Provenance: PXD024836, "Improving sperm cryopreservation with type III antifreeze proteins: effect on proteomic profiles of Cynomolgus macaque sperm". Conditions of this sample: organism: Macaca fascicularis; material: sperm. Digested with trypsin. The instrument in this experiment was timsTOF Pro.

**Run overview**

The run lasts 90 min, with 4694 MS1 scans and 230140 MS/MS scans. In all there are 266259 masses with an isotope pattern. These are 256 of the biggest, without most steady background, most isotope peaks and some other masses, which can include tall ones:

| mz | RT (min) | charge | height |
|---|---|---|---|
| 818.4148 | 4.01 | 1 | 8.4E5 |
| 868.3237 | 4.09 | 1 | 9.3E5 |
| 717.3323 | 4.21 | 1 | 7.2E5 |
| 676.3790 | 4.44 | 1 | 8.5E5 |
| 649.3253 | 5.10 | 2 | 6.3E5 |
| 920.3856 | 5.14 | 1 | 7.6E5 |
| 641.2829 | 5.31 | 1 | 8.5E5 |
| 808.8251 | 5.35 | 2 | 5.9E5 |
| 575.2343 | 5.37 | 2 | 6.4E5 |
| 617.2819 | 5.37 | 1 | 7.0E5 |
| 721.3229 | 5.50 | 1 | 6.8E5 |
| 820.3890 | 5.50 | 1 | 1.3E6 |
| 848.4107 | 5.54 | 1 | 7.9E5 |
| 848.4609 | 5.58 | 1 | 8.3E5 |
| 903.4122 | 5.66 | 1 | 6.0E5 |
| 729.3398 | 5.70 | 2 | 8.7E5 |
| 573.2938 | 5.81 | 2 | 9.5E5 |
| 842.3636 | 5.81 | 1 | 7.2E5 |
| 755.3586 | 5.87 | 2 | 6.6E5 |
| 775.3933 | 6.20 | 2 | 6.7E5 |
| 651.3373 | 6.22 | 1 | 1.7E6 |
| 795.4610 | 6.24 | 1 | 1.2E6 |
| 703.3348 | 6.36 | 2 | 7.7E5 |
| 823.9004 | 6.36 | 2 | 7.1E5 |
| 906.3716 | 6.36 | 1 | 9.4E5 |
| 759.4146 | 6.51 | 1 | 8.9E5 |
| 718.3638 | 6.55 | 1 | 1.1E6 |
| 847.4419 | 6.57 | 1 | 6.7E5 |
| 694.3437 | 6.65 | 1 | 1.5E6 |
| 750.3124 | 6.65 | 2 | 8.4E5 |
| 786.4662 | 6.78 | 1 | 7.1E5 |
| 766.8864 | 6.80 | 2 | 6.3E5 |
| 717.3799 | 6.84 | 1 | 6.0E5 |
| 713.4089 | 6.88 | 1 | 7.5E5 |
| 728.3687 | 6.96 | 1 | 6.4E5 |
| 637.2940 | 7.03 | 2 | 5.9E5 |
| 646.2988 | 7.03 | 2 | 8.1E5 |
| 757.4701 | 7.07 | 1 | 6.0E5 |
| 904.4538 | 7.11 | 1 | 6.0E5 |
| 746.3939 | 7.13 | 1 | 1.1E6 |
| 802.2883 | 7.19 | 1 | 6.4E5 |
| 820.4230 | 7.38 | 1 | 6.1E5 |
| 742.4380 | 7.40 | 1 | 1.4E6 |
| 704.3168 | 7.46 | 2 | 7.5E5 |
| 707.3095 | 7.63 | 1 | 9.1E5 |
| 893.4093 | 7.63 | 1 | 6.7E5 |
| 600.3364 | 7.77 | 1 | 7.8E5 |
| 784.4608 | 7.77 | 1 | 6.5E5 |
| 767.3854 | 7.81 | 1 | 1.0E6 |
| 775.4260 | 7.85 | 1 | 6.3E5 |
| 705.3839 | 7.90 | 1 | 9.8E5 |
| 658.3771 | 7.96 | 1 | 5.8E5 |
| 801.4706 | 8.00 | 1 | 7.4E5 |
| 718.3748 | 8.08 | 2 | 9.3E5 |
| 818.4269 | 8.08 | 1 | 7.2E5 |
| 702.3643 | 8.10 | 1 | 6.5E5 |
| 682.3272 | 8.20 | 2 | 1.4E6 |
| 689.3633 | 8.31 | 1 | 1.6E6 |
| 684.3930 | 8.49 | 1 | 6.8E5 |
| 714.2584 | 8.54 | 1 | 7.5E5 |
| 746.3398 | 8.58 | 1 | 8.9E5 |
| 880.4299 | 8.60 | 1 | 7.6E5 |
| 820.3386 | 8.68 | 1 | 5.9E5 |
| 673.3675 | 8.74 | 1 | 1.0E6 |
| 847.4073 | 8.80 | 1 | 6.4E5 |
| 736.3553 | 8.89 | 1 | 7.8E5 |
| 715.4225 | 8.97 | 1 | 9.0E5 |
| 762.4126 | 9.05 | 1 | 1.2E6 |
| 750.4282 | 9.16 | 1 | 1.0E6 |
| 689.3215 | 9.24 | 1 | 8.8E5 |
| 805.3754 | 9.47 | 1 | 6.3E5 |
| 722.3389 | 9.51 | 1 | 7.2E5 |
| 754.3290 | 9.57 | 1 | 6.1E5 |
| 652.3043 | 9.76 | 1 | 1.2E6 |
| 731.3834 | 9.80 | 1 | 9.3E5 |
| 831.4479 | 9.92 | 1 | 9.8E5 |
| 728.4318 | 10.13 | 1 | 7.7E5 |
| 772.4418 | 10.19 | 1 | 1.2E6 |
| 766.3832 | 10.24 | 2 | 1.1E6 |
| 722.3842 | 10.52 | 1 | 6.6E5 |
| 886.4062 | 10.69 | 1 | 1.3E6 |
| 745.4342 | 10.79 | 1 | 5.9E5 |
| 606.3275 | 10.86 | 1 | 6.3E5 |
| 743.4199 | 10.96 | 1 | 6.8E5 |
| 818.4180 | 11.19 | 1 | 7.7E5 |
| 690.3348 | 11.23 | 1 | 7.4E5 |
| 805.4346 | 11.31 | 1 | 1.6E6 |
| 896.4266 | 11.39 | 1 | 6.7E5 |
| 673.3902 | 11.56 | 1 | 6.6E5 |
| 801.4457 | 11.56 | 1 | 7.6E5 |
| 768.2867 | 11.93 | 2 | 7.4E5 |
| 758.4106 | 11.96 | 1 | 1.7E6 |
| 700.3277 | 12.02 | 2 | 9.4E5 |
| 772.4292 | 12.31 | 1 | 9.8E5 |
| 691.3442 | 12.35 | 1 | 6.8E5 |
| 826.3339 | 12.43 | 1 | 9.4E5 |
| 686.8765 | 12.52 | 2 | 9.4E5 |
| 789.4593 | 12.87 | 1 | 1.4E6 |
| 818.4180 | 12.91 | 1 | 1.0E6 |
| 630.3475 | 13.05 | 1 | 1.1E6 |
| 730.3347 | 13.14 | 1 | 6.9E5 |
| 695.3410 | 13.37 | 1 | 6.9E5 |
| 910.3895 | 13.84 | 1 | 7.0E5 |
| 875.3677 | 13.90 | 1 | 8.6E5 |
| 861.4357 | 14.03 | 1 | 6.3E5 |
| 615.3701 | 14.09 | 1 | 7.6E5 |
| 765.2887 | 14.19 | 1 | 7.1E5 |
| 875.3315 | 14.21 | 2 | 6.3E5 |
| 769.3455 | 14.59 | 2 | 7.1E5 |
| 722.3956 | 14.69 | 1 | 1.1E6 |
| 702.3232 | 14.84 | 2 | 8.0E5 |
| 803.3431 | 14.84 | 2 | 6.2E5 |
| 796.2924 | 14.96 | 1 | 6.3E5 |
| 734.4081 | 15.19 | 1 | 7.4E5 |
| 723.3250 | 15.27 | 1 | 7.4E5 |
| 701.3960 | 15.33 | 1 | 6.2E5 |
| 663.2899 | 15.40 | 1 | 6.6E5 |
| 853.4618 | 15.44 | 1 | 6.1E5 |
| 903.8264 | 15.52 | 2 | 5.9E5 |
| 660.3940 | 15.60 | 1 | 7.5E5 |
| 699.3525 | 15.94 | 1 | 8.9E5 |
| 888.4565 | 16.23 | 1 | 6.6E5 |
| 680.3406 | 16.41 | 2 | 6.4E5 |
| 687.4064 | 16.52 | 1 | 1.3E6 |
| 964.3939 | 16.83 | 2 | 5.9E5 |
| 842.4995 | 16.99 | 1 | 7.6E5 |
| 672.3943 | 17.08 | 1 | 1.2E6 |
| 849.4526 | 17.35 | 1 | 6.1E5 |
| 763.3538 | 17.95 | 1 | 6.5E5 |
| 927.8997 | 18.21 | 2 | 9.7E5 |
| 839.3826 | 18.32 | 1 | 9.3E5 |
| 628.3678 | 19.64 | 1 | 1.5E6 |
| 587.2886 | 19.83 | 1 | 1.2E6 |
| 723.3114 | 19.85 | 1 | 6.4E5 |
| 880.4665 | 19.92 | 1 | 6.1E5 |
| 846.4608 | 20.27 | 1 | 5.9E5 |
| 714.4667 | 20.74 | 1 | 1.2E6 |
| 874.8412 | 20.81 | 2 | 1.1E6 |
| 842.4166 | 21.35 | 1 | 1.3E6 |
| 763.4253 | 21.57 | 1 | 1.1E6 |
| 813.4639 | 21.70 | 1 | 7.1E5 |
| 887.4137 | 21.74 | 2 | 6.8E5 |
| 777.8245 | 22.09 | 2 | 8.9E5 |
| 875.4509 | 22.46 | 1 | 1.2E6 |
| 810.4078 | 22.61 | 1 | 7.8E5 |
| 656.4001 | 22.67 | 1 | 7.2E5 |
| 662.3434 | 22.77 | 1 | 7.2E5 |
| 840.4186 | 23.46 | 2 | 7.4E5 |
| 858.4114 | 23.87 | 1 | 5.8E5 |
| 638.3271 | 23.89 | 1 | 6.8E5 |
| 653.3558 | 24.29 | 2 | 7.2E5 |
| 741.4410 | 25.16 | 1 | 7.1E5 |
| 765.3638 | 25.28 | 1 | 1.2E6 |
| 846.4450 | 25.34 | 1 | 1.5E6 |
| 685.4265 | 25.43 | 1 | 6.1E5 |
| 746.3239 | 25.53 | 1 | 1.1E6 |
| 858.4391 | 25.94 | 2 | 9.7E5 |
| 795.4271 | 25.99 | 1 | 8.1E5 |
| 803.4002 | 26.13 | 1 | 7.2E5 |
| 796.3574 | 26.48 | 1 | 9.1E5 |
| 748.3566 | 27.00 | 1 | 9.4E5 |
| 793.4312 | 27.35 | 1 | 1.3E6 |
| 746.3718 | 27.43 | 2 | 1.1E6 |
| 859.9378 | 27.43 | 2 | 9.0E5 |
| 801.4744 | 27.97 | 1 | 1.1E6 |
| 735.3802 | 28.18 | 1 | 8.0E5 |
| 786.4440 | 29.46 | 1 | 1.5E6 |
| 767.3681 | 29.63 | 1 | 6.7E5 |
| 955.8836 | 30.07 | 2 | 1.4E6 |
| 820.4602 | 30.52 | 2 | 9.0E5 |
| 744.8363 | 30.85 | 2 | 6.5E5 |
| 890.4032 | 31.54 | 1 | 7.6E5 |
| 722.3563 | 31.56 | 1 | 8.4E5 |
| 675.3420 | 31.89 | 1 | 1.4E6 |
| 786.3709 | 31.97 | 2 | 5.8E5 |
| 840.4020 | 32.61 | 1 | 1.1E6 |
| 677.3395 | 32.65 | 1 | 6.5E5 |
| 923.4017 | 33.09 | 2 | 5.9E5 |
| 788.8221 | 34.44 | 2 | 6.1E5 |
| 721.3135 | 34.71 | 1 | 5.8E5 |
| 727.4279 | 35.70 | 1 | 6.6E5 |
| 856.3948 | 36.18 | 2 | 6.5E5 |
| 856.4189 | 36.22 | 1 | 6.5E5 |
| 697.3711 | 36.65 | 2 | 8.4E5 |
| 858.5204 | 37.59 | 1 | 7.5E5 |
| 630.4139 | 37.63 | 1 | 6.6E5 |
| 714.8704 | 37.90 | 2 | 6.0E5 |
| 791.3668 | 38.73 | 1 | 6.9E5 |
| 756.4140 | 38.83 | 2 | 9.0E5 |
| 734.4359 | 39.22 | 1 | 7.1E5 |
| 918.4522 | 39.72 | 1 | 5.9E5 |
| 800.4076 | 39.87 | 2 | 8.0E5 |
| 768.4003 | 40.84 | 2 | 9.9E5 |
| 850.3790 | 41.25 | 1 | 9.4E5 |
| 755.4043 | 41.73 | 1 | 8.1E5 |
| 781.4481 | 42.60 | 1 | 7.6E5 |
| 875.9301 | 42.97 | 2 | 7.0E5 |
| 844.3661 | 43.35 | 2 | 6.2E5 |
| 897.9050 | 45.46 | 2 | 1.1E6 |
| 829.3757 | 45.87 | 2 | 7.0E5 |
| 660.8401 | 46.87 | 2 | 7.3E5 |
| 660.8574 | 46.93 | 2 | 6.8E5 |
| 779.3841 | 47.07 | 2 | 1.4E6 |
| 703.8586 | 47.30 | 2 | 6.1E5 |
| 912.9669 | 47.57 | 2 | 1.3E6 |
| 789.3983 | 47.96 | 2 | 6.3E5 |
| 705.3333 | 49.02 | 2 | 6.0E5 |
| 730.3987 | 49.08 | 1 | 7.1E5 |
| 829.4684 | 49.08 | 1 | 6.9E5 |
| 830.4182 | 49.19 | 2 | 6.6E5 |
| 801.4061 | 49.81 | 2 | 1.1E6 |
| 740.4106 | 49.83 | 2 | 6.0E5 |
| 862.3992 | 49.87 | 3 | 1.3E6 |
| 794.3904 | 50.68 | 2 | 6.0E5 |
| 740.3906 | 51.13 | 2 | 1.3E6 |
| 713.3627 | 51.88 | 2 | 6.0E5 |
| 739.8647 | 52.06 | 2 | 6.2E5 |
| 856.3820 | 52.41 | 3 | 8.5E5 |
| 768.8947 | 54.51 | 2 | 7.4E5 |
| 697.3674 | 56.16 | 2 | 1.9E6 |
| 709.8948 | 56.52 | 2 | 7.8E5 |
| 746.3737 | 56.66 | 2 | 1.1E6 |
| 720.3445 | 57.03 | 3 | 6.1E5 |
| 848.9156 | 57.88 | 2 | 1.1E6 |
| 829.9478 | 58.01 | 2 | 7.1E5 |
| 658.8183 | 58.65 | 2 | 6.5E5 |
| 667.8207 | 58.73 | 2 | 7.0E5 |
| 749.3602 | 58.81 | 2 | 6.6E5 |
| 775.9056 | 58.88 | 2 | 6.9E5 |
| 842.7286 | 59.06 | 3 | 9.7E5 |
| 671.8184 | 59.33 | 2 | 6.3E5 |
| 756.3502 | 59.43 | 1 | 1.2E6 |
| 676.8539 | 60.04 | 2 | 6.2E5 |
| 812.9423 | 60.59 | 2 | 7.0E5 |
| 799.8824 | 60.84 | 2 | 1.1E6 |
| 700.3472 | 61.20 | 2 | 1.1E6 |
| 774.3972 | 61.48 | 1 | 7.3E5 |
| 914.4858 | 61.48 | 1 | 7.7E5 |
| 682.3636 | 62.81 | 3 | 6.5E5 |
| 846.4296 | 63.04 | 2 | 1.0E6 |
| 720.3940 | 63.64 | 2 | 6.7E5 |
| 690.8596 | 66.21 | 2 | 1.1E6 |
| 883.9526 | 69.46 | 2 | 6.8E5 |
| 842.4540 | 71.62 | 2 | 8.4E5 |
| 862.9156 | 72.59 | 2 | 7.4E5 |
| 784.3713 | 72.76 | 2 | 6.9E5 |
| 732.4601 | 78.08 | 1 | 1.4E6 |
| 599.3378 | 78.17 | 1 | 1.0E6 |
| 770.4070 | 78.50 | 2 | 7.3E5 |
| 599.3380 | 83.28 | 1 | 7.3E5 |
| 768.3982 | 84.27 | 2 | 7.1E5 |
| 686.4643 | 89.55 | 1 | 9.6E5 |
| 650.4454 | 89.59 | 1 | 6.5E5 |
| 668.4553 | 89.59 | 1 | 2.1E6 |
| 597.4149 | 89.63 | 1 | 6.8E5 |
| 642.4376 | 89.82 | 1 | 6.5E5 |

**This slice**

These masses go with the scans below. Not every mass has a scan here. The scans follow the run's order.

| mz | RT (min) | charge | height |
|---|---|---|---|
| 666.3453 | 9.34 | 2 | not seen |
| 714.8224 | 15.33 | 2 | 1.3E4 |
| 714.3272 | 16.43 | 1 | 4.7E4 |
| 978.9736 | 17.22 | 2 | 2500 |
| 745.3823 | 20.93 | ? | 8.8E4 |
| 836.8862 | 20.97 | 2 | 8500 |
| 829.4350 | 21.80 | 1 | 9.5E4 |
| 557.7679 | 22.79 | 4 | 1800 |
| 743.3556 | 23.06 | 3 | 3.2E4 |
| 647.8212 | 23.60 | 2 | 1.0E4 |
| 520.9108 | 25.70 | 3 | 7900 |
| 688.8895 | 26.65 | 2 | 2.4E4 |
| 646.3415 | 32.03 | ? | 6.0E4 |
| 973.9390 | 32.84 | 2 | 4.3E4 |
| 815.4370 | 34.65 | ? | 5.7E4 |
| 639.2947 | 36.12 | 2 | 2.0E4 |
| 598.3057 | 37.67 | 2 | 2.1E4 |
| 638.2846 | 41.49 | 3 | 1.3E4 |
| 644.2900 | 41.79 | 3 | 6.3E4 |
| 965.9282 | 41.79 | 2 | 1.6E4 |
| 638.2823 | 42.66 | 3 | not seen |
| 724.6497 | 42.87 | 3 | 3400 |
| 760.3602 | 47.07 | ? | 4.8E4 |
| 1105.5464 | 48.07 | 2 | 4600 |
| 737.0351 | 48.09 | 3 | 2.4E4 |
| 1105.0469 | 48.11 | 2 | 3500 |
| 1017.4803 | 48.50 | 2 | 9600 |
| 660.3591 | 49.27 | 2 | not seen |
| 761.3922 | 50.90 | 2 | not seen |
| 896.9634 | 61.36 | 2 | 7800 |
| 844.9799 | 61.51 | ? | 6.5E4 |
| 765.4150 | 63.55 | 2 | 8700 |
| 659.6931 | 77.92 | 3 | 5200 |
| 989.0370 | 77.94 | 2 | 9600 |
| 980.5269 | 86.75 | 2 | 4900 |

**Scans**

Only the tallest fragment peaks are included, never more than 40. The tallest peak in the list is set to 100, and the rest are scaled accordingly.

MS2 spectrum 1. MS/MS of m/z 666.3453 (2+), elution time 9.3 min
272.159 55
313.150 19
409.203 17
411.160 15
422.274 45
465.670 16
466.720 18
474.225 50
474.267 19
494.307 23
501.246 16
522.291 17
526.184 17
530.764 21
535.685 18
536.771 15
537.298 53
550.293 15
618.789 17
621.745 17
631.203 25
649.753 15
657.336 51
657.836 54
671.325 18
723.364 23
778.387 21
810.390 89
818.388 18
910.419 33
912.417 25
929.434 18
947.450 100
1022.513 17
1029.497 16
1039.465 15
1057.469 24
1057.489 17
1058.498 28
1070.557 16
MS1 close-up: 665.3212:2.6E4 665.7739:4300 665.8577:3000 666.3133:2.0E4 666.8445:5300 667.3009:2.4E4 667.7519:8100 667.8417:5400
Best hit: TGLIHSADDFKK
Reliability: very high
Peak identities:
m/z 422.274: y3
m/z 537.298: y4
m/z 723.364: y6
m/z 810.390: y7
m/z 947.450: y8
m/z 474.225: y8 2+
m/z 530.764: y9 2+
m/z 272.159: b3
m/z 522.291: b5
m/z 910.419: b9
m/z 1057.489: b10
m/z 929.434: y8-H2O
m/z 1039.465: b10-H2O
m/z 494.307: a5
m/z 1029.497: a10
m/z 657.336: prec-H2O 2+
m/z 657.836: prec-NH3 2+
m/z 411.160: internal-HSAD

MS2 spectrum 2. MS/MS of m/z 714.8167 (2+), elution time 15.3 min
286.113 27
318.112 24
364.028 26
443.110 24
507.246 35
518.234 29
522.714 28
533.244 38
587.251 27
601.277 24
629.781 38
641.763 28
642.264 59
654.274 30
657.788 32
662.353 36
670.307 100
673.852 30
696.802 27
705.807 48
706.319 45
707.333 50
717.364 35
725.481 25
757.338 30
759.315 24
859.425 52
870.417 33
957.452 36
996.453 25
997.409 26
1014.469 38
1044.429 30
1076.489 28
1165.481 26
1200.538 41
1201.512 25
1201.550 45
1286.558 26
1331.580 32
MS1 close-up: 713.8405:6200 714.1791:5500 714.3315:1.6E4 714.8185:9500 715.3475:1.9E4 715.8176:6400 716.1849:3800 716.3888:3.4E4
Best hit: PMGEGSISHEEQK
Reliability: very high
Peak identities:
m/z 533.244: y4
m/z 670.307: y5
m/z 757.338: y6
m/z 870.417: y7
m/z 957.452: y8
m/z 1014.469: y9
m/z 1200.538: y11
m/z 1331.580: y12
m/z 286.113: b3
m/z 759.315: b8
m/z 641.763: b12 2+
m/z 996.453: y9-H2O
m/z 654.274: b7-H2O
m/z 705.807: prec-H2O 2+
m/z 1201.550: y11 13C

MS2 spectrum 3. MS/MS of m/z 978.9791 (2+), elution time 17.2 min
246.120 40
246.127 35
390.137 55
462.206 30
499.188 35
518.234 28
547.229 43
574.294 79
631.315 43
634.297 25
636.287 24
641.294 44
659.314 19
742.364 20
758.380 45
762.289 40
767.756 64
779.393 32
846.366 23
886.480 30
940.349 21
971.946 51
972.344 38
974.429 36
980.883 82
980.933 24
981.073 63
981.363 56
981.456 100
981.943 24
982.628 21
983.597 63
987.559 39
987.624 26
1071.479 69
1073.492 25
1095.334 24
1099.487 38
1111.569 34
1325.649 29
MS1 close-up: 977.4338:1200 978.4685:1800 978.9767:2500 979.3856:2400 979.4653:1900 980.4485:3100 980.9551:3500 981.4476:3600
Best hit: IC[+57.0215]QTVGVKPGAPDEAVC[+57.0215]R
Reliability: high
Peak identities:
m/z 634.297: y5
m/z 846.366: y7
m/z 974.429: y9
m/z 1071.479: y10
m/z 659.314: b6
m/z 758.380: b7
m/z 886.480: b8
m/z 246.127: a2
m/z 631.315: a6

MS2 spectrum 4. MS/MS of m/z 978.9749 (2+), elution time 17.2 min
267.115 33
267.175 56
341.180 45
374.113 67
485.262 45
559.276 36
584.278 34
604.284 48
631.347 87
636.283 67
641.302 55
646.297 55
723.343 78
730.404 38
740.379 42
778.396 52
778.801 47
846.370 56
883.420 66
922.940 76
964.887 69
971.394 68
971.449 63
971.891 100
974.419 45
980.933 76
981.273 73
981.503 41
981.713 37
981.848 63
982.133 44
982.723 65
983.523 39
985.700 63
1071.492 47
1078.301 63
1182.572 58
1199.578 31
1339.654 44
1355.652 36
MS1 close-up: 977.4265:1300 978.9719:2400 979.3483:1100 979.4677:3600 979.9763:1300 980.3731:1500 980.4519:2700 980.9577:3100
The same precursor as scan 3 and at about the same time. Shared peaks include that scan's y7, y9 and y10.
Best hit: IC[+57.0215]QTVGVKPGAPDEAVC[+57.0215]R
Reliability: high
Peak identities:
m/z 846.370: y7
m/z 974.419: y9
m/z 1071.492: y10
m/z 1199.578: y11
m/z 1355.652: y13
m/z 778.396: y15 2+
m/z 983.523: b9
m/z 1182.572: y11-NH3
m/z 584.278: b5-H2O
m/z 641.302: b6-H2O
m/z 740.379: b7-H2O
m/z 883.420: b17-NH3 2+

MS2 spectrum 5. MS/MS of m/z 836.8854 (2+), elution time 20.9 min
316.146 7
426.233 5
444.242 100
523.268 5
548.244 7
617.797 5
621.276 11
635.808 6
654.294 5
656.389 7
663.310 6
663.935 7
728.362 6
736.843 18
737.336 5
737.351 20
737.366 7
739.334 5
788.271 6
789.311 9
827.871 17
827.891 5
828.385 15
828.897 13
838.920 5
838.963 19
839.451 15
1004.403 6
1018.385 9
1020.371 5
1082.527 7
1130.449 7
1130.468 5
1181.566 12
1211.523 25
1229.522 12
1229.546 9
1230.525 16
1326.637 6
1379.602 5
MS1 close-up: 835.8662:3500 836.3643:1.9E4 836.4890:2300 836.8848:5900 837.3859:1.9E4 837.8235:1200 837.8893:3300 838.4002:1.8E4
Best hit: EAFGSTDDGHLVPAEK
Reliability: high
Peak identities:
m/z 444.242: y4
m/z 656.389: y6
m/z 1181.566: y11
m/z 663.310: y13 2+
m/z 736.843: y14 2+
m/z 1130.468: b11
m/z 1229.546: b12
m/z 426.233: y4-H2O
m/z 1211.523: b12-H2O
m/z 1379.602: b14-H2O
m/z 827.891: prec-H2O 2+
m/z 828.385: prec-NH3 2+
m/z 737.351: y14 2+ 13C

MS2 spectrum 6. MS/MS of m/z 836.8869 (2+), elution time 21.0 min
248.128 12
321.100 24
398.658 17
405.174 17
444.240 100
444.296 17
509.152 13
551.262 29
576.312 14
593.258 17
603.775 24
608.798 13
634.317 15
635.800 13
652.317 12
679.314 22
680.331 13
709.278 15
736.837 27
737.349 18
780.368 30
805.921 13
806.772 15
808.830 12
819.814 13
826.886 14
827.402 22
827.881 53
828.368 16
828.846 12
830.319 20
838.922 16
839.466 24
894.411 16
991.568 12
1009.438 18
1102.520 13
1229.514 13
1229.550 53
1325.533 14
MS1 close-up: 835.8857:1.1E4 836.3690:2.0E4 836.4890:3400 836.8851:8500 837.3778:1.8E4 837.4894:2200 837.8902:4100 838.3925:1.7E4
Best hit: EAFGSTDDGHLVPAEK
Reliability: low
Peak identities:
m/z 444.240: y4
m/z 405.174: b4
m/z 593.258: b6
m/z 1229.550: b12
m/z 827.881: prec-H2O 2+
m/z 828.368: prec-NH3 2+

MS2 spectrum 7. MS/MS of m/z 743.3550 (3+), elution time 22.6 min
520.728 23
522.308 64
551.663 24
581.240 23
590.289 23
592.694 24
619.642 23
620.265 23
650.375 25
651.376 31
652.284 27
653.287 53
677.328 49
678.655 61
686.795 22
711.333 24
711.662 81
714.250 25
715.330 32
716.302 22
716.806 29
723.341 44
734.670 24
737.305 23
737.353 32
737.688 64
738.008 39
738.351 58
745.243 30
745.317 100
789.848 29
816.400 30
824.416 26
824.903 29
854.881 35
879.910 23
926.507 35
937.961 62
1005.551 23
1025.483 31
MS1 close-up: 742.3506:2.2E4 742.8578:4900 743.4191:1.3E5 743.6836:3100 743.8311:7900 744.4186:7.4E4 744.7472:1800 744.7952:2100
Best hit: PPC[+57.0215]PEPSSVSHQQFQPLHR
Reliability: low
Peak identities:
m/z 522.308: y4
m/z 650.375: y5
m/z 824.416: y14 2+
m/z 678.655: y17 3+
m/z 581.240: b5
m/z 652.284: b12 2+
m/z 716.302: b13 2+
m/z 789.848: b14 2+
m/z 737.353: prec-H2O 3+
m/z 737.688: prec-NH3 3+
m/z 716.806: b13 2+ 13C

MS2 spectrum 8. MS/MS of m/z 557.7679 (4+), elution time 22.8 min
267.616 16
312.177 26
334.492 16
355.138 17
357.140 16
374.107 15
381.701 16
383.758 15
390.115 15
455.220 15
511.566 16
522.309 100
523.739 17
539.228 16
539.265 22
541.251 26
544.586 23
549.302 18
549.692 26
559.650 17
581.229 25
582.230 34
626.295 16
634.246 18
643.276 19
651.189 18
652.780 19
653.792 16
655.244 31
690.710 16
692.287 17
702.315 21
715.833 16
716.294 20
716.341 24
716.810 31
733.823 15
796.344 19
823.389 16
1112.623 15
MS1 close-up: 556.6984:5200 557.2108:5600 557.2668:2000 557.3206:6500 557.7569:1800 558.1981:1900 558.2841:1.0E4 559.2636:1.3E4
Best hit: no reliable match

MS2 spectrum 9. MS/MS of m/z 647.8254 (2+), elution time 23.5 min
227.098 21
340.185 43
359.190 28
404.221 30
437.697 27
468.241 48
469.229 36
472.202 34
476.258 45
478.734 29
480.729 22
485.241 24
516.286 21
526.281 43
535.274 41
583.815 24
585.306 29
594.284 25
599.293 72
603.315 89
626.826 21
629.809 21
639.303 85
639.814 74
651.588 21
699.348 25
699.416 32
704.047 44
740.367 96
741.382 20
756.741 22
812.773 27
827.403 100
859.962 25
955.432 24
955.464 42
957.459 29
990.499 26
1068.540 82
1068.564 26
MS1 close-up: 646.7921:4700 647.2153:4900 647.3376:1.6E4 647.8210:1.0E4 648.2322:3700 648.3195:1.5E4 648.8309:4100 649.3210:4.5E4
Best hit: PELQSHQASAAR
Reliability: very high
Peak identities:
m/z 404.221: y4
m/z 603.315: y6
m/z 740.367: y7
m/z 827.403: y8
m/z 955.464: y9
m/z 1068.564: y10
m/z 599.293: y11 2+
m/z 227.098: b2
m/z 340.185: b3
m/z 468.241: b4
m/z 585.306: y6-H2O
m/z 469.229: y9-H2O 2+
m/z 437.697: b8-NH3 2+
m/z 480.729: b9-H2O 2+
m/z 639.303: prec-NH3 2+

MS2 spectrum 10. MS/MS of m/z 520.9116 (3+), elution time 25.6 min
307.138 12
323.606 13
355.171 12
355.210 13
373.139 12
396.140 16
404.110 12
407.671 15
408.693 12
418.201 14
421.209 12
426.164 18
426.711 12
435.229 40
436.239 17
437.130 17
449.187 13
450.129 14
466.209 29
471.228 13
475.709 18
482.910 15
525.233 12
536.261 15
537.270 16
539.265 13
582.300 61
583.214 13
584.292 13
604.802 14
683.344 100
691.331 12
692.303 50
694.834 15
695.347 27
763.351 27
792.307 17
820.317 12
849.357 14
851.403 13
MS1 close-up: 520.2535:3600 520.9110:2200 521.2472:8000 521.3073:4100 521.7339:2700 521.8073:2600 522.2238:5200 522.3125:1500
Best hit: DGHRPEWTFYPR
Reliability: very high
Peak identities:
m/z 435.229: y3
m/z 582.300: y4
m/z 683.344: y5
m/z 694.834: y10 2+
m/z 466.209: b4
m/z 692.303: b6
m/z 418.201: y3-NH3
m/z 851.403: y6-H2O
m/z 449.187: b4-NH3

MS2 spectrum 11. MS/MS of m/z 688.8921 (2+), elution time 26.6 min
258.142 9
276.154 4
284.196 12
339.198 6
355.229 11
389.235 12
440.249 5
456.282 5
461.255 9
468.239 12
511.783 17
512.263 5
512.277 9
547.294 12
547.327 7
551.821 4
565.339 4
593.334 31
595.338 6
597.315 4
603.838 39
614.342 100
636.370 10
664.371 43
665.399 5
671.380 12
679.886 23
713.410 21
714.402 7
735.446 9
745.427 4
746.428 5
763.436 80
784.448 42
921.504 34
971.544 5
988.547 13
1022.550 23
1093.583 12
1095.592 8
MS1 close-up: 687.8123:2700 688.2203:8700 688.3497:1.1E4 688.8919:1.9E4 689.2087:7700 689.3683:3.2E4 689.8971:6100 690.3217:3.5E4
Best hit: GILATHAVPQLEK
Reliability: very high
Peak identities:
m/z 276.154: y2
m/z 389.235: y3
m/z 614.342: y5
m/z 713.410: y6
m/z 784.448: y7
m/z 921.504: y8
m/z 461.255: y8 2+
m/z 1022.550: y9
m/z 511.783: y9 2+
m/z 1093.583: y10
m/z 547.294: y10 2+
m/z 603.838: y11 2+
m/z 284.196: b3
m/z 355.229: b4
m/z 593.334: b6
m/z 664.371: b7
m/z 763.436: b8
m/z 988.547: b10
m/z 258.142: y2-H2O
m/z 597.315: y5-NH3
m/z 745.427: b8-H2O
m/z 565.339: a6
m/z 636.370: a7
m/z 735.446: a8
m/z 679.886: prec-H2O 2+
m/z 339.198: internal-PQL
m/z 468.239: internal-PQLE

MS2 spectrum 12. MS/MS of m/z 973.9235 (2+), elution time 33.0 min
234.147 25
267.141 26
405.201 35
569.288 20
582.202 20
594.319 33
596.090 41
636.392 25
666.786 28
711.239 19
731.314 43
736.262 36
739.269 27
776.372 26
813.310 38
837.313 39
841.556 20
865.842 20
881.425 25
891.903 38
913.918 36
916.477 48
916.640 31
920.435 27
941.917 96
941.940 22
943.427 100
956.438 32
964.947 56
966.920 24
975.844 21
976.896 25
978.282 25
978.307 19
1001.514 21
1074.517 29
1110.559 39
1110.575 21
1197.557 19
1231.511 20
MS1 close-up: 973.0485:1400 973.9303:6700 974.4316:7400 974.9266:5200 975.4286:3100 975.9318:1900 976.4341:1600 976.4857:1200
Best hit: GEM[+15.9949]M[+15.9949]DLQHGSLFFSTSK
Reliability: high
Peak identities:
m/z 234.147: y2
m/z 569.288: y5
m/z 916.477: y8
m/z 1110.559: y10
m/z 837.313: b7
m/z 1231.511: b11
m/z 405.201: y4-NH3
m/z 941.940: prec-CH4SO 2+

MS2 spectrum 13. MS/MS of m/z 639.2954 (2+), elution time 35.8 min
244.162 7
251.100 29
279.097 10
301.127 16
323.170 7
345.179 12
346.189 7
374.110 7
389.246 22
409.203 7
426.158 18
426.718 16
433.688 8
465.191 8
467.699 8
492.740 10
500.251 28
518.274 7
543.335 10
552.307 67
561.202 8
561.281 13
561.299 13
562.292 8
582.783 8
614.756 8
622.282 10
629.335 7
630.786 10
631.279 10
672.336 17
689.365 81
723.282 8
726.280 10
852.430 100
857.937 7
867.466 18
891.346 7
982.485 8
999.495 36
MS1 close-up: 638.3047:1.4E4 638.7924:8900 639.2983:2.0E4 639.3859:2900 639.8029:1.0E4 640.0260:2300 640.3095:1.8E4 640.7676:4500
Best hit: DYFYHYLTR
Reliability: very high
Peak identities:
m/z 389.246: y3
m/z 552.307: y4
m/z 689.365: y5
m/z 852.430: y6
m/z 426.718: y6 2+
m/z 999.495: y7
m/z 500.251: y7 2+
m/z 279.097: b2
m/z 426.158: b3
m/z 726.280: b5
m/z 672.336: y5-NH3
m/z 251.100: a2
m/z 630.786: prec-NH3 2+
m/z 301.127: internal-YH

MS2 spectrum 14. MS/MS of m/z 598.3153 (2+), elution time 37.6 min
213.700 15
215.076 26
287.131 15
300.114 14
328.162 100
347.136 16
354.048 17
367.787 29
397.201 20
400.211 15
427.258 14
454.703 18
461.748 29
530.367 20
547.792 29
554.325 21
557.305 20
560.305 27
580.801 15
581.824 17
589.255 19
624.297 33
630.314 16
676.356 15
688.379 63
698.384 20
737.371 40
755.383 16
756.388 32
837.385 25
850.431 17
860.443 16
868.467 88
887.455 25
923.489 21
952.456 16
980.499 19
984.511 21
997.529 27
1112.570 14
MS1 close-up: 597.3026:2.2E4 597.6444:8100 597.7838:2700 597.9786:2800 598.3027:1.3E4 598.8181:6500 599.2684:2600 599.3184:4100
Best hit: TPFLLSGT[-18.0106]SYK
Reliability: low
Lower-ranked matches: TPFLLS[-18.0106]GTSYK - very low; TPFLLSGTS[-18.0106]YK - very low
Too few site-determining ions to place the modification firmly.
Peak identities (first sequence):
m/z 397.201: y3
m/z 624.297: y6
m/z 737.371: y7
m/z 997.529: y9
m/z 547.792: y10 2+
m/z 980.499: y9-NH3
m/z 328.162: b3-H2O
m/z 554.325: b5-H2O
m/z 698.384: b7-H2O
m/z 868.467: b9-H2O

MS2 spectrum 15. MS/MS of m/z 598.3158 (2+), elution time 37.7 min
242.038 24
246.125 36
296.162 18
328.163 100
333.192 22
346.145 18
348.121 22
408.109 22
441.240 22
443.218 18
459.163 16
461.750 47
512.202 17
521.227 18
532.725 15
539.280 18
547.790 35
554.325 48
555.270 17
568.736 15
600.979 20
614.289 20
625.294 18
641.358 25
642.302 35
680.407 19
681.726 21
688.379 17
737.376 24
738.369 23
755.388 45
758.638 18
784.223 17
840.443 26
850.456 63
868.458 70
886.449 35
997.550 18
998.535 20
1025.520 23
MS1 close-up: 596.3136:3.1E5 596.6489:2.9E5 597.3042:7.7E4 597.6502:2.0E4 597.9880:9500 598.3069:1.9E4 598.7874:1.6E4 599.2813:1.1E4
Best hit: unassigned

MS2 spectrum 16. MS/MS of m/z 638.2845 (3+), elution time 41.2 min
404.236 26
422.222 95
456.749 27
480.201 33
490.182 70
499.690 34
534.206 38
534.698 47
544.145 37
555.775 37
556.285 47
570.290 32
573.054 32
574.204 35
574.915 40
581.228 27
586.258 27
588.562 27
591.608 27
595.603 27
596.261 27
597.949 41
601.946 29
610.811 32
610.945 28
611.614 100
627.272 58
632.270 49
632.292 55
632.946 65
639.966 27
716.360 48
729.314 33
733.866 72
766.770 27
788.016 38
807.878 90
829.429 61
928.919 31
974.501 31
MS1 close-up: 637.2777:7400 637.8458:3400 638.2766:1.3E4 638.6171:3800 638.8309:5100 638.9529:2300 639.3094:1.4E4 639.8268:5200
Best hit: GE[-18.0106]MM[+15.9949]DLQHGSLFFSTSK
Reliability: very low
Lower-ranked matches: GE[-18.0106]M[+15.9949]MDLQHGSLFFSTSK - very low
Too few site-determining ions to place the modification firmly.
Peak identities (first sequence):
m/z 422.222: y4
m/z 716.360: y6
m/z 829.429: y7
m/z 555.775: y10 2+
m/z 733.866: y13 2+
m/z 610.811: y11-H2O 2+
m/z 544.145: b5-H2O
m/z 490.182: b9-H2O 2+
m/z 534.206: b10-NH3 2+
m/z 632.292: prec-H2O 3+

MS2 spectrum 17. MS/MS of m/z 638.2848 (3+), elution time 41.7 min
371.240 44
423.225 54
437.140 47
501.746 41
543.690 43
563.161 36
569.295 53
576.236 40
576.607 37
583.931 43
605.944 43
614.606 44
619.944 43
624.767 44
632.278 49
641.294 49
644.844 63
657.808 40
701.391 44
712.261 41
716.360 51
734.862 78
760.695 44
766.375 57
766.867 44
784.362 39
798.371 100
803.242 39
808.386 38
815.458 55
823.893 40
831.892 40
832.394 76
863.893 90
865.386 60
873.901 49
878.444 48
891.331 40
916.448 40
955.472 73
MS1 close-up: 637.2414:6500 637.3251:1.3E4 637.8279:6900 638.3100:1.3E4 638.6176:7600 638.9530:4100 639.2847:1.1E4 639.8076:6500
Best hit: GEMM[+15.9949]DLQHGS[-18.0106]LFFSTSK
Reliability: very low
Peak identities:
m/z 569.295: y5
m/z 716.360: y6
m/z 955.472: y9
m/z 798.371: y14 2+
m/z 863.893: y15 2+
m/z 766.375: y14-CH4SO 2+
m/z 831.892: y15-CH4SO 2+
m/z 632.278: prec-H2O 3+
m/z 832.394: y15-CH4SO 2+ 13C

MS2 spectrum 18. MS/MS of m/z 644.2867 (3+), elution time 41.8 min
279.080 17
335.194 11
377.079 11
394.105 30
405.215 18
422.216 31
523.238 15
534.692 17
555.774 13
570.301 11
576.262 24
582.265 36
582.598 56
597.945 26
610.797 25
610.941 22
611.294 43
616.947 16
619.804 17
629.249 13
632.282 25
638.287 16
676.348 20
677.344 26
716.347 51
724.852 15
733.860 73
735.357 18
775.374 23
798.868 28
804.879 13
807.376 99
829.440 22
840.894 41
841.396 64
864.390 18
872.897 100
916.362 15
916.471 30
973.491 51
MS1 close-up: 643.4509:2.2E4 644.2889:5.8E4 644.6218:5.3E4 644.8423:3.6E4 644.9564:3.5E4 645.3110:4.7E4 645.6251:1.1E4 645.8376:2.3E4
Best hit: GEMM[+15.9949]DLQHGSLFFSTSK
Reliability: high
Peak identities:
m/z 335.194: y3
m/z 422.216: y4
m/z 716.347: y6
m/z 829.440: y7
m/z 916.471: y8
m/z 973.491: y9
m/z 555.774: y10 2+
m/z 619.804: y11 2+
m/z 676.348: y12 2+
m/z 733.860: y13 2+
m/z 807.376: y14 2+
m/z 872.897: y15 2+
m/z 582.265: y15 3+
m/z 610.797: y11-H2O 2+
m/z 611.294: y11-NH3 2+
m/z 724.852: y13-H2O 2+
m/z 775.374: y14-CH4SO 2+
m/z 798.868: y14-NH3 2+
m/z 840.894: y15-CH4SO 2+
m/z 864.390: y15-NH3 2+
m/z 629.249: b6-CH4SO
m/z 638.287: prec-H2O 3+
m/z 279.080: internal-MM[+15.9949]
m/z 394.105: internal-MM[+15.9949]D
m/z 582.598: y15 3+ 13C
m/z 841.396: y15-CH4SO 2+ 13C

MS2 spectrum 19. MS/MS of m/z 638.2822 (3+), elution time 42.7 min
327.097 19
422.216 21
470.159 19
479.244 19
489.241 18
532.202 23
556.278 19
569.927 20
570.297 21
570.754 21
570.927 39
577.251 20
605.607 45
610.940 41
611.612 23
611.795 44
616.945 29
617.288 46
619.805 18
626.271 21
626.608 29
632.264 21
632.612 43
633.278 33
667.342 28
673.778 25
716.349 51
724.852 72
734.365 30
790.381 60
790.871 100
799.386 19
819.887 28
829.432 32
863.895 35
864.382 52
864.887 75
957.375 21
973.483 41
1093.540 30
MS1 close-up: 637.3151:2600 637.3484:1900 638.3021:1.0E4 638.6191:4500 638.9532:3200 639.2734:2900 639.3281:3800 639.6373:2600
Best hit: unassigned

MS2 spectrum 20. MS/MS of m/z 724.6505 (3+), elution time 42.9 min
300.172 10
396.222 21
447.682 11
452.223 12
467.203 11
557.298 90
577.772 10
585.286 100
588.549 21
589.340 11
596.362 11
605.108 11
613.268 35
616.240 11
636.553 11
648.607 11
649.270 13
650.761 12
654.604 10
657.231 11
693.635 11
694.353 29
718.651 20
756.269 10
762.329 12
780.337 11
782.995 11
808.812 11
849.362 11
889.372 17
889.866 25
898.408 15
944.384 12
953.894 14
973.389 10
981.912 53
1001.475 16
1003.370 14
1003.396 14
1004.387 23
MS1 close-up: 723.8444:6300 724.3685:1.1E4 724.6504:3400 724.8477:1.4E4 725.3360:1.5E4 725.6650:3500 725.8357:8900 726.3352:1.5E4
Best hit: PLGQC[+57.0215]GC[+57.0215]TEPAGSYHPVGER
Reliability: high
Peak identities:
m/z 557.298: y5
m/z 694.353: y6
m/z 1001.475: y9
m/z 585.286: y11 2+
m/z 780.337: y14 2+
m/z 654.604: y18 3+
m/z 396.222: b4
m/z 613.268: b6
m/z 1003.396: b9
m/z 944.384: y17-NH3 2+
m/z 756.269: b7-NH3
m/z 718.651: prec-H2O 3+

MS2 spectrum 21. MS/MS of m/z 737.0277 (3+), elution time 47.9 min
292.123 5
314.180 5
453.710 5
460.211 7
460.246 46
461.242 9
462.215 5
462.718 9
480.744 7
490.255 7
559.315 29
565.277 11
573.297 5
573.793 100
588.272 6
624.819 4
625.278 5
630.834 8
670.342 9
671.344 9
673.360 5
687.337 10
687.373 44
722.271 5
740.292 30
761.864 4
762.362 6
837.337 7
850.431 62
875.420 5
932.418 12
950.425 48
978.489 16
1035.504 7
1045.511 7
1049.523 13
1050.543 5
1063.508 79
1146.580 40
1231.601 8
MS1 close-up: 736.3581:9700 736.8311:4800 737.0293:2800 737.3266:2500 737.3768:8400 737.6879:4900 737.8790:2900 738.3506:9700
Best hit: ETAWHDPIIPAQYQVPSTR
Reliability: very high
Peak identities:
m/z 460.246: y4
m/z 559.315: y5
m/z 687.373: y6
m/z 850.431: y7
m/z 978.489: y8
m/z 1049.523: y9
m/z 1146.580: y10
m/z 573.793: y10 2+
m/z 740.292: b6
m/z 837.337: b7
m/z 950.425: b8
m/z 1063.508: b9
m/z 1231.601: b11
m/z 761.864: b13 2+
m/z 875.420: b15 2+
m/z 670.342: y6-NH3
m/z 480.744: y8-H2O 2+
m/z 565.277: y10-NH3 2+
m/z 932.418: b8-H2O
m/z 1045.511: b9-H2O
m/z 460.211: internal-PAQY
m/z 588.272: internal-PAQYQ
m/z 687.337: internal-PAQYQV
m/z 762.362: b13 2+ 13C

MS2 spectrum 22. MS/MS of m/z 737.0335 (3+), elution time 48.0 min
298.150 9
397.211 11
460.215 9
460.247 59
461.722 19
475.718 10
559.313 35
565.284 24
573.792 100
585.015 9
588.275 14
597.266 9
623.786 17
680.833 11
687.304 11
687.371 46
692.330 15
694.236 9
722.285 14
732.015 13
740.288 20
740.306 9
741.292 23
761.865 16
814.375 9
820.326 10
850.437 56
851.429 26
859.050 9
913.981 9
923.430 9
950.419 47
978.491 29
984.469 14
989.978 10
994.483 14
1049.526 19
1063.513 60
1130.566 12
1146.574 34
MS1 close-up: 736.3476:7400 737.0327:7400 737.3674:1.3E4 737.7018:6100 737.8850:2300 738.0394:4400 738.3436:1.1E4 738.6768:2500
Same precursor as scan 21 and at about the same time. The peaks in common include scan 21's y4, y5, y6, y7, y8, y9, y10 and y10 2+.
Best hit: ETAWHDPIIPAQYQVPSTR
Reliability: very high
Peak identities:
m/z 460.247: y4
m/z 559.313: y5
m/z 687.371: y6
m/z 850.437: y7
m/z 978.491: y8
m/z 1049.526: y9
m/z 1146.574: y10
m/z 573.792: y10 2+
m/z 740.306: b6
m/z 950.419: b8
m/z 475.718: b8 2+
m/z 1063.513: b9
m/z 761.865: b13 2+
m/z 565.284: y10-NH3 2+
m/z 722.285: b6-H2O
m/z 460.215: internal-PAQY
m/z 588.275: internal-PAQYQ

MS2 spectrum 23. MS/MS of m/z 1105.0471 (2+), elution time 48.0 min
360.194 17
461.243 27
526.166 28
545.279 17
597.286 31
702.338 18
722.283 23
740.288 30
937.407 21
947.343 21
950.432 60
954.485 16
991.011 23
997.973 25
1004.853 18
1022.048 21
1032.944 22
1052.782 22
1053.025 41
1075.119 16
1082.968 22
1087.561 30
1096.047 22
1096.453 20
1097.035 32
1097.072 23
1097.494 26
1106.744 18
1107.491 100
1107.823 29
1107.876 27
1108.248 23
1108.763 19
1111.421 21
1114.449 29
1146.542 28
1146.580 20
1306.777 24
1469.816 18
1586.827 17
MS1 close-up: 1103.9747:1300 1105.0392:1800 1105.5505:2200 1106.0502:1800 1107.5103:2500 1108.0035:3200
Same neutral mass as scan 22, in a different charge state and at about the same time. Shared peaks include scan 22's b6, b8 and y10.
Best hit: ETAWHDPIIPAQYQVPSTR
Reliability: low
Peak identities:
m/z 1146.580: y10
m/z 1469.816: y13
m/z 954.485: y16 2+
m/z 740.288: b6
m/z 950.432: b8
m/z 722.283: b6-H2O
m/z 1096.047: prec-H2O 2+

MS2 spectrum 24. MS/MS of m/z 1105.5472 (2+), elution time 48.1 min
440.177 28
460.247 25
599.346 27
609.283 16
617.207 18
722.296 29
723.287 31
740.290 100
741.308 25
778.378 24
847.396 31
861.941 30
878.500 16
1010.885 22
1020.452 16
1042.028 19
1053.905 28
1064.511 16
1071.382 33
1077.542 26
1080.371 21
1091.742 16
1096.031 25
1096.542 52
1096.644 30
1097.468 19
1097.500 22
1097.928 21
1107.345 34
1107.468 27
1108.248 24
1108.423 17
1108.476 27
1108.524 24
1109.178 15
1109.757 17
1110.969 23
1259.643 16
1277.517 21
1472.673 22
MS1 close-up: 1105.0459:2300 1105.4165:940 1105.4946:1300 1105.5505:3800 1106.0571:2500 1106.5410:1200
Best hit: no peptide assigned

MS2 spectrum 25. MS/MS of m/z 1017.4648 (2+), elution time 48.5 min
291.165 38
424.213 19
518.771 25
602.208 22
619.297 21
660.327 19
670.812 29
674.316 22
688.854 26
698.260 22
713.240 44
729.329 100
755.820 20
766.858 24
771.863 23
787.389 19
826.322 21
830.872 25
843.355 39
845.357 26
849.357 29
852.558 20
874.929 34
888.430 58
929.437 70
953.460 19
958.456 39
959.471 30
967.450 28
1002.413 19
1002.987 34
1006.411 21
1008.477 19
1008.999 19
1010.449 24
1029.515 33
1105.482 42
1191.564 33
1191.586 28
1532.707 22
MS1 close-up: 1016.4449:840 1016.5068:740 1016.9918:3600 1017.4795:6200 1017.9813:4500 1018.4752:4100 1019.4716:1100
Best hit: WDGDQQLYVTVSSTYSGK
Reliability: high
Peak identities:
m/z 291.165: y3
m/z 729.329: y7
m/z 929.437: y9
m/z 1191.586: y11
m/z 602.208: b5
m/z 843.355: b7
m/z 1006.411: b8
m/z 1105.482: b9
m/z 713.240: b6-NH3
m/z 826.322: b7-NH3
m/z 1008.477: prec-H2O 2+

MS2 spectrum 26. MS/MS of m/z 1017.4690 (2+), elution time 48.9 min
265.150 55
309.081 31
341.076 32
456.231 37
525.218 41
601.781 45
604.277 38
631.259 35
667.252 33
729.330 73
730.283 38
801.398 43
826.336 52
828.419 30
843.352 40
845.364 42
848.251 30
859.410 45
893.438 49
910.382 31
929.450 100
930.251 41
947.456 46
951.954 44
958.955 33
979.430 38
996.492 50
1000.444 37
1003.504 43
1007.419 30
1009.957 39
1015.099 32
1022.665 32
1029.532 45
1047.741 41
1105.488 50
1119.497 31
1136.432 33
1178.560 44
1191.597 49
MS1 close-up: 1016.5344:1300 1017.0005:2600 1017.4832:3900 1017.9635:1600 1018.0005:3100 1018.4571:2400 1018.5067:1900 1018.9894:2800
Same precursor as scan 25 and at about the same time. The peaks in common include scan 25's b7, b9, y7, y9 and y11.
Best hit: WDGDQQLYVTVSSTYSGK
Reliability: high
Peak identities:
m/z 729.330: y7
m/z 828.419: y8
m/z 929.450: y9
m/z 1191.597: y11
m/z 730.283: b6
m/z 843.352: b7
m/z 1105.488: b9
m/z 456.231: y9-H2O 2+
m/z 826.336: b7-NH3

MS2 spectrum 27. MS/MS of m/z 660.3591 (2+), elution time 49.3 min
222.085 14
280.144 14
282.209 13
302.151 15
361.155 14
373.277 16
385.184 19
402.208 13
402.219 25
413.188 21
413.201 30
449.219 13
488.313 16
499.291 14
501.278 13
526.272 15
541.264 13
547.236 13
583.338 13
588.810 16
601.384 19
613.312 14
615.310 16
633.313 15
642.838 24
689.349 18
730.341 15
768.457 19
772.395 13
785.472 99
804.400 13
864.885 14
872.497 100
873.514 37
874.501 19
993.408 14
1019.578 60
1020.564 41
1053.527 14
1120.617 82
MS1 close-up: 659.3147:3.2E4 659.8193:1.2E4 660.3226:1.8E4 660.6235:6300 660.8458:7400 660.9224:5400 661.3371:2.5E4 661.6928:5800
Best hit: AQTFSPSIDILK
Reliability: very high
Peak identities:
m/z 373.277: y3
m/z 488.313: y4
m/z 601.384: y5
m/z 785.472: y7
m/z 872.497: y8
m/z 1019.578: y9
m/z 1120.617: y10
m/z 768.457: y7-NH3
m/z 501.278: y9-H2O 2+
m/z 413.201: internal-PSID

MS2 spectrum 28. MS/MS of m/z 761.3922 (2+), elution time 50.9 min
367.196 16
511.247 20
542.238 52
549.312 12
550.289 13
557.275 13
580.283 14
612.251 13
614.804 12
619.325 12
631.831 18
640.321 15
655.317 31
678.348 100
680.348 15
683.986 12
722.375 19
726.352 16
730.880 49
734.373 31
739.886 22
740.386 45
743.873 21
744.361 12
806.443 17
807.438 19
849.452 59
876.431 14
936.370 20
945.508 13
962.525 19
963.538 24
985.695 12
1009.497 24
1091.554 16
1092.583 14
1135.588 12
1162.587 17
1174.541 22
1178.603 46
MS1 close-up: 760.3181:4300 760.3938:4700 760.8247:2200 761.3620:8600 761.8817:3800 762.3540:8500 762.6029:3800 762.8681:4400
Best hit: ELTSELK[+43.0058]ENFIR
Reliability: low
Peak identities:
m/z 549.312: y4
m/z 678.348: y5
m/z 849.452: y6
m/z 962.525: y7
m/z 1091.554: y8
m/z 1178.603: y9
m/z 640.321: y10 2+
m/z 945.508: y7-NH3
m/z 631.831: y10-NH3 2+
m/z 542.238: b5-H2O
m/z 655.317: b6-H2O

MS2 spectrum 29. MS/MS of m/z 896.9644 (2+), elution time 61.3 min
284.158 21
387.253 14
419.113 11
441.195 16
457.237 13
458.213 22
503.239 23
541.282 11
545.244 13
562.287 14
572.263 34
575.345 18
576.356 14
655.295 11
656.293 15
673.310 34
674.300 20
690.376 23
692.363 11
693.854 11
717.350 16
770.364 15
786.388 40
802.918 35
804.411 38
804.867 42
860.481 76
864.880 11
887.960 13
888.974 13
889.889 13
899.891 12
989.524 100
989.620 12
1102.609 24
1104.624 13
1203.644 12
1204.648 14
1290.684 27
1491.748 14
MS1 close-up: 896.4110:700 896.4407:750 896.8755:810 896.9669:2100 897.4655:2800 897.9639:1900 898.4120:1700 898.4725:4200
Best hit: STLSNSTIEGIDIMAIK
Reliability: very high
Peak identities:
m/z 575.345: y5
m/z 690.376: y6
m/z 860.481: y8
m/z 989.524: y9
m/z 1102.609: y10
m/z 1203.644: y11
m/z 1290.684: y12
m/z 1491.748: y14
m/z 802.918: y15 2+
m/z 503.239: b5
m/z 804.411: b8
m/z 693.854: y13-H2O 2+
m/z 284.158: b3-H2O
m/z 572.263: b6-H2O
m/z 673.310: b7-H2O
m/z 674.300: b7-NH3
m/z 786.388: b8-H2O
m/z 887.960: prec-H2O 2+
m/z 1204.648: y11 13C

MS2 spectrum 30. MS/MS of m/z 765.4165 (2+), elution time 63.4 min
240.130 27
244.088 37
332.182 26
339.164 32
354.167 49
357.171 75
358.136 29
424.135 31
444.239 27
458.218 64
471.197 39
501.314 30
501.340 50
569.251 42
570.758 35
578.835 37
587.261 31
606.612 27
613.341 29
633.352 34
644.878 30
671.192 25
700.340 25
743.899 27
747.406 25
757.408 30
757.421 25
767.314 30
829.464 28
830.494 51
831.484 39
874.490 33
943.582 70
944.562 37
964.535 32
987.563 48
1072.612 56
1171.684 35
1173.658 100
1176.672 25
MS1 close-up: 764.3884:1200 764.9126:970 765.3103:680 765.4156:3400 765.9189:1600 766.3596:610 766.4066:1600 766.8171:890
Best hit: NEITELDITGLALK
Reliability: high
Peak identities:
m/z 501.340: y5
m/z 830.494: y8
m/z 943.582: y9
m/z 1072.612: y10
m/z 1173.658: y11
m/z 244.088: b2
m/z 357.171: b3
m/z 458.218: b4
m/z 587.261: b5
m/z 700.340: b6
m/z 578.835: y11-NH3 2+
m/z 339.164: b3-H2O
m/z 569.251: b5-H2O

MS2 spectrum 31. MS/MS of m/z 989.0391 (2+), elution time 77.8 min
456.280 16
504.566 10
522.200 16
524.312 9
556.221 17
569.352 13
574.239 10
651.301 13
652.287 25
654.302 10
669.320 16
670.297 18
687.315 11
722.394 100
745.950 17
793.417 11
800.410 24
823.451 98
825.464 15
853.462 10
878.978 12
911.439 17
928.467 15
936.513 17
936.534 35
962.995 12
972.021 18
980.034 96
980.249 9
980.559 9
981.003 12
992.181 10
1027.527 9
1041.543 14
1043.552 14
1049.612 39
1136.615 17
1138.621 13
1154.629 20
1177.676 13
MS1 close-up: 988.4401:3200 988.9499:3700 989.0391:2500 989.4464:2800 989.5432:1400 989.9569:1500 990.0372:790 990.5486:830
Best hit: QQTESLLQLLTPTYITK
Reliability: very high
Peak identities:
m/z 524.312: y4
m/z 722.394: y6
m/z 823.451: y7
m/z 936.534: y8
m/z 1049.612: y9
m/z 1177.676: y10
m/z 745.950: y13 2+
m/z 574.239: b5
m/z 687.315: b6
m/z 800.410: b7
m/z 928.467: b8
m/z 1041.543: b9
m/z 1154.629: b10
m/z 669.320: b6-H2O
m/z 670.297: b6-NH3
m/z 911.439: b8-NH3
m/z 1136.615: b10-H2O
m/z 980.034: prec-H2O 2+
m/z 456.280: internal-QLLT

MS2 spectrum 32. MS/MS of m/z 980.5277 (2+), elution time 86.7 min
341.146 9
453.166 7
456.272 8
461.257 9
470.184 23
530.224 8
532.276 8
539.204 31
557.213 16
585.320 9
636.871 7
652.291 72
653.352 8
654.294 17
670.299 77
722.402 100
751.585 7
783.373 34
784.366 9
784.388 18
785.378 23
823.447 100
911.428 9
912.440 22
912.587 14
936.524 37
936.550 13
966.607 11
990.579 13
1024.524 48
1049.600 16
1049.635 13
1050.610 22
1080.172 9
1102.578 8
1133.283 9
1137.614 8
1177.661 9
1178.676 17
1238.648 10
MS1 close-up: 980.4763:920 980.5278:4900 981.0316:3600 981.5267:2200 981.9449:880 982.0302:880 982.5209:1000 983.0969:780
Against scan 31, this peptide measures about 17.02 Da lighter. The peaks in common include that scan's y6, y7, y8, y9 and y10. Shifted by that mass: that scan's b5 to 557.213, b6 to 670.299, b7 to 783.373, b8 to 911.428, b9 to 1024.524.
Best hit: [-17.0265]-QQTESLLQLLTPTYITK
Reliability: very high
Peak identities:
m/z 722.402: y6
m/z 823.447: y7
m/z 936.524: y8
m/z 1049.600: y9
m/z 1177.661: y10
m/z 341.146: b3
m/z 470.184: b4
m/z 557.213: b5
m/z 670.299: b6
m/z 783.373: b7
m/z 911.428: b8
m/z 1024.524: b9
m/z 1137.614: b10
m/z 1238.648: b11
m/z 636.871: y11-H2O 2+
m/z 453.166: b4-NH3
m/z 539.204: b5-H2O
m/z 652.291: b6-H2O

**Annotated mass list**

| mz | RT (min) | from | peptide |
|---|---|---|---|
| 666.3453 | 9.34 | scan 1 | TGLIHSADDFKK |
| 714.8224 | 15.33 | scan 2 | PMGEGSISHEEQK |
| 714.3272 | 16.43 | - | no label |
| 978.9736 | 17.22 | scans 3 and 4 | IC[+57.0215]QTVGVKPGAPDEAVC[+57.0215]R |
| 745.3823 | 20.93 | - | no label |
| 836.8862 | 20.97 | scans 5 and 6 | EAFGSTDDGHLVPAEK |
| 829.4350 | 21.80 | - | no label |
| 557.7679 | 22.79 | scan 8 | no label |
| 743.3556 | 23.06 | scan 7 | PPC[+57.0215]PEPSSVSHQQFQPLHR (uncertain) |
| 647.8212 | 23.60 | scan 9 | PELQSHQASAAR |
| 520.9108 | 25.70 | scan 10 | DGHRPEWTFYPR |
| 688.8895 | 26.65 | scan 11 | GILATHAVPQLEK |
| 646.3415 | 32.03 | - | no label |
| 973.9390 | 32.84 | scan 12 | GEM[+15.9949]M[+15.9949]DLQHGSLFFSTSK |
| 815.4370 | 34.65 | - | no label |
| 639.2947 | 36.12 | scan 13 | DYFYHYLTR |
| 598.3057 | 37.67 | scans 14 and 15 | TPFLLSGT[-18.0106]SYK (only a guess) |
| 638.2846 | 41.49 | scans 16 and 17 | GEMM[+15.9949]DLQHGS[-18.0106]LFFSTSK (only a guess) |
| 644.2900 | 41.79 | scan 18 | GEMM[+15.9949]DLQHGSLFFSTSK |
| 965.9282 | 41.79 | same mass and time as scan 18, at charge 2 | GEMM[+15.9949]DLQHGSLFFSTSK |
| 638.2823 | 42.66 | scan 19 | no label |
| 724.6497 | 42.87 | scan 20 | PLGQC[+57.0215]GC[+57.0215]TEPAGSYHPVGER |
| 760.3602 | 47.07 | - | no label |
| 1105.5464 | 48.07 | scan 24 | no label |
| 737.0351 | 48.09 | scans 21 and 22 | ETAWHDPIIPAQYQVPSTR |
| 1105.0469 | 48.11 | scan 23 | ETAWHDPIIPAQYQVPSTR (uncertain) |
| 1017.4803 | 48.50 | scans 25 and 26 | WDGDQQLYVTVSSTYSGK |
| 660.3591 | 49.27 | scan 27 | AQTFSPSIDILK |
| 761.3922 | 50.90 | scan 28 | ELTSELK[+43.0058]ENFIR (only a guess) |
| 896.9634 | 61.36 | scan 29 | STLSNSTIEGIDIMAIK |
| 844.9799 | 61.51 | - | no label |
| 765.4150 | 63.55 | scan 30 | NEITELDITGLALK |
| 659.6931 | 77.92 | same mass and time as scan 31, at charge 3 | QQTESLLQLLTPTYITK |
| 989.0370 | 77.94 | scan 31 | QQTESLLQLLTPTYITK |
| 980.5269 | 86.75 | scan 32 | [-17.0265]-QQTESLLQLLTPTYITK |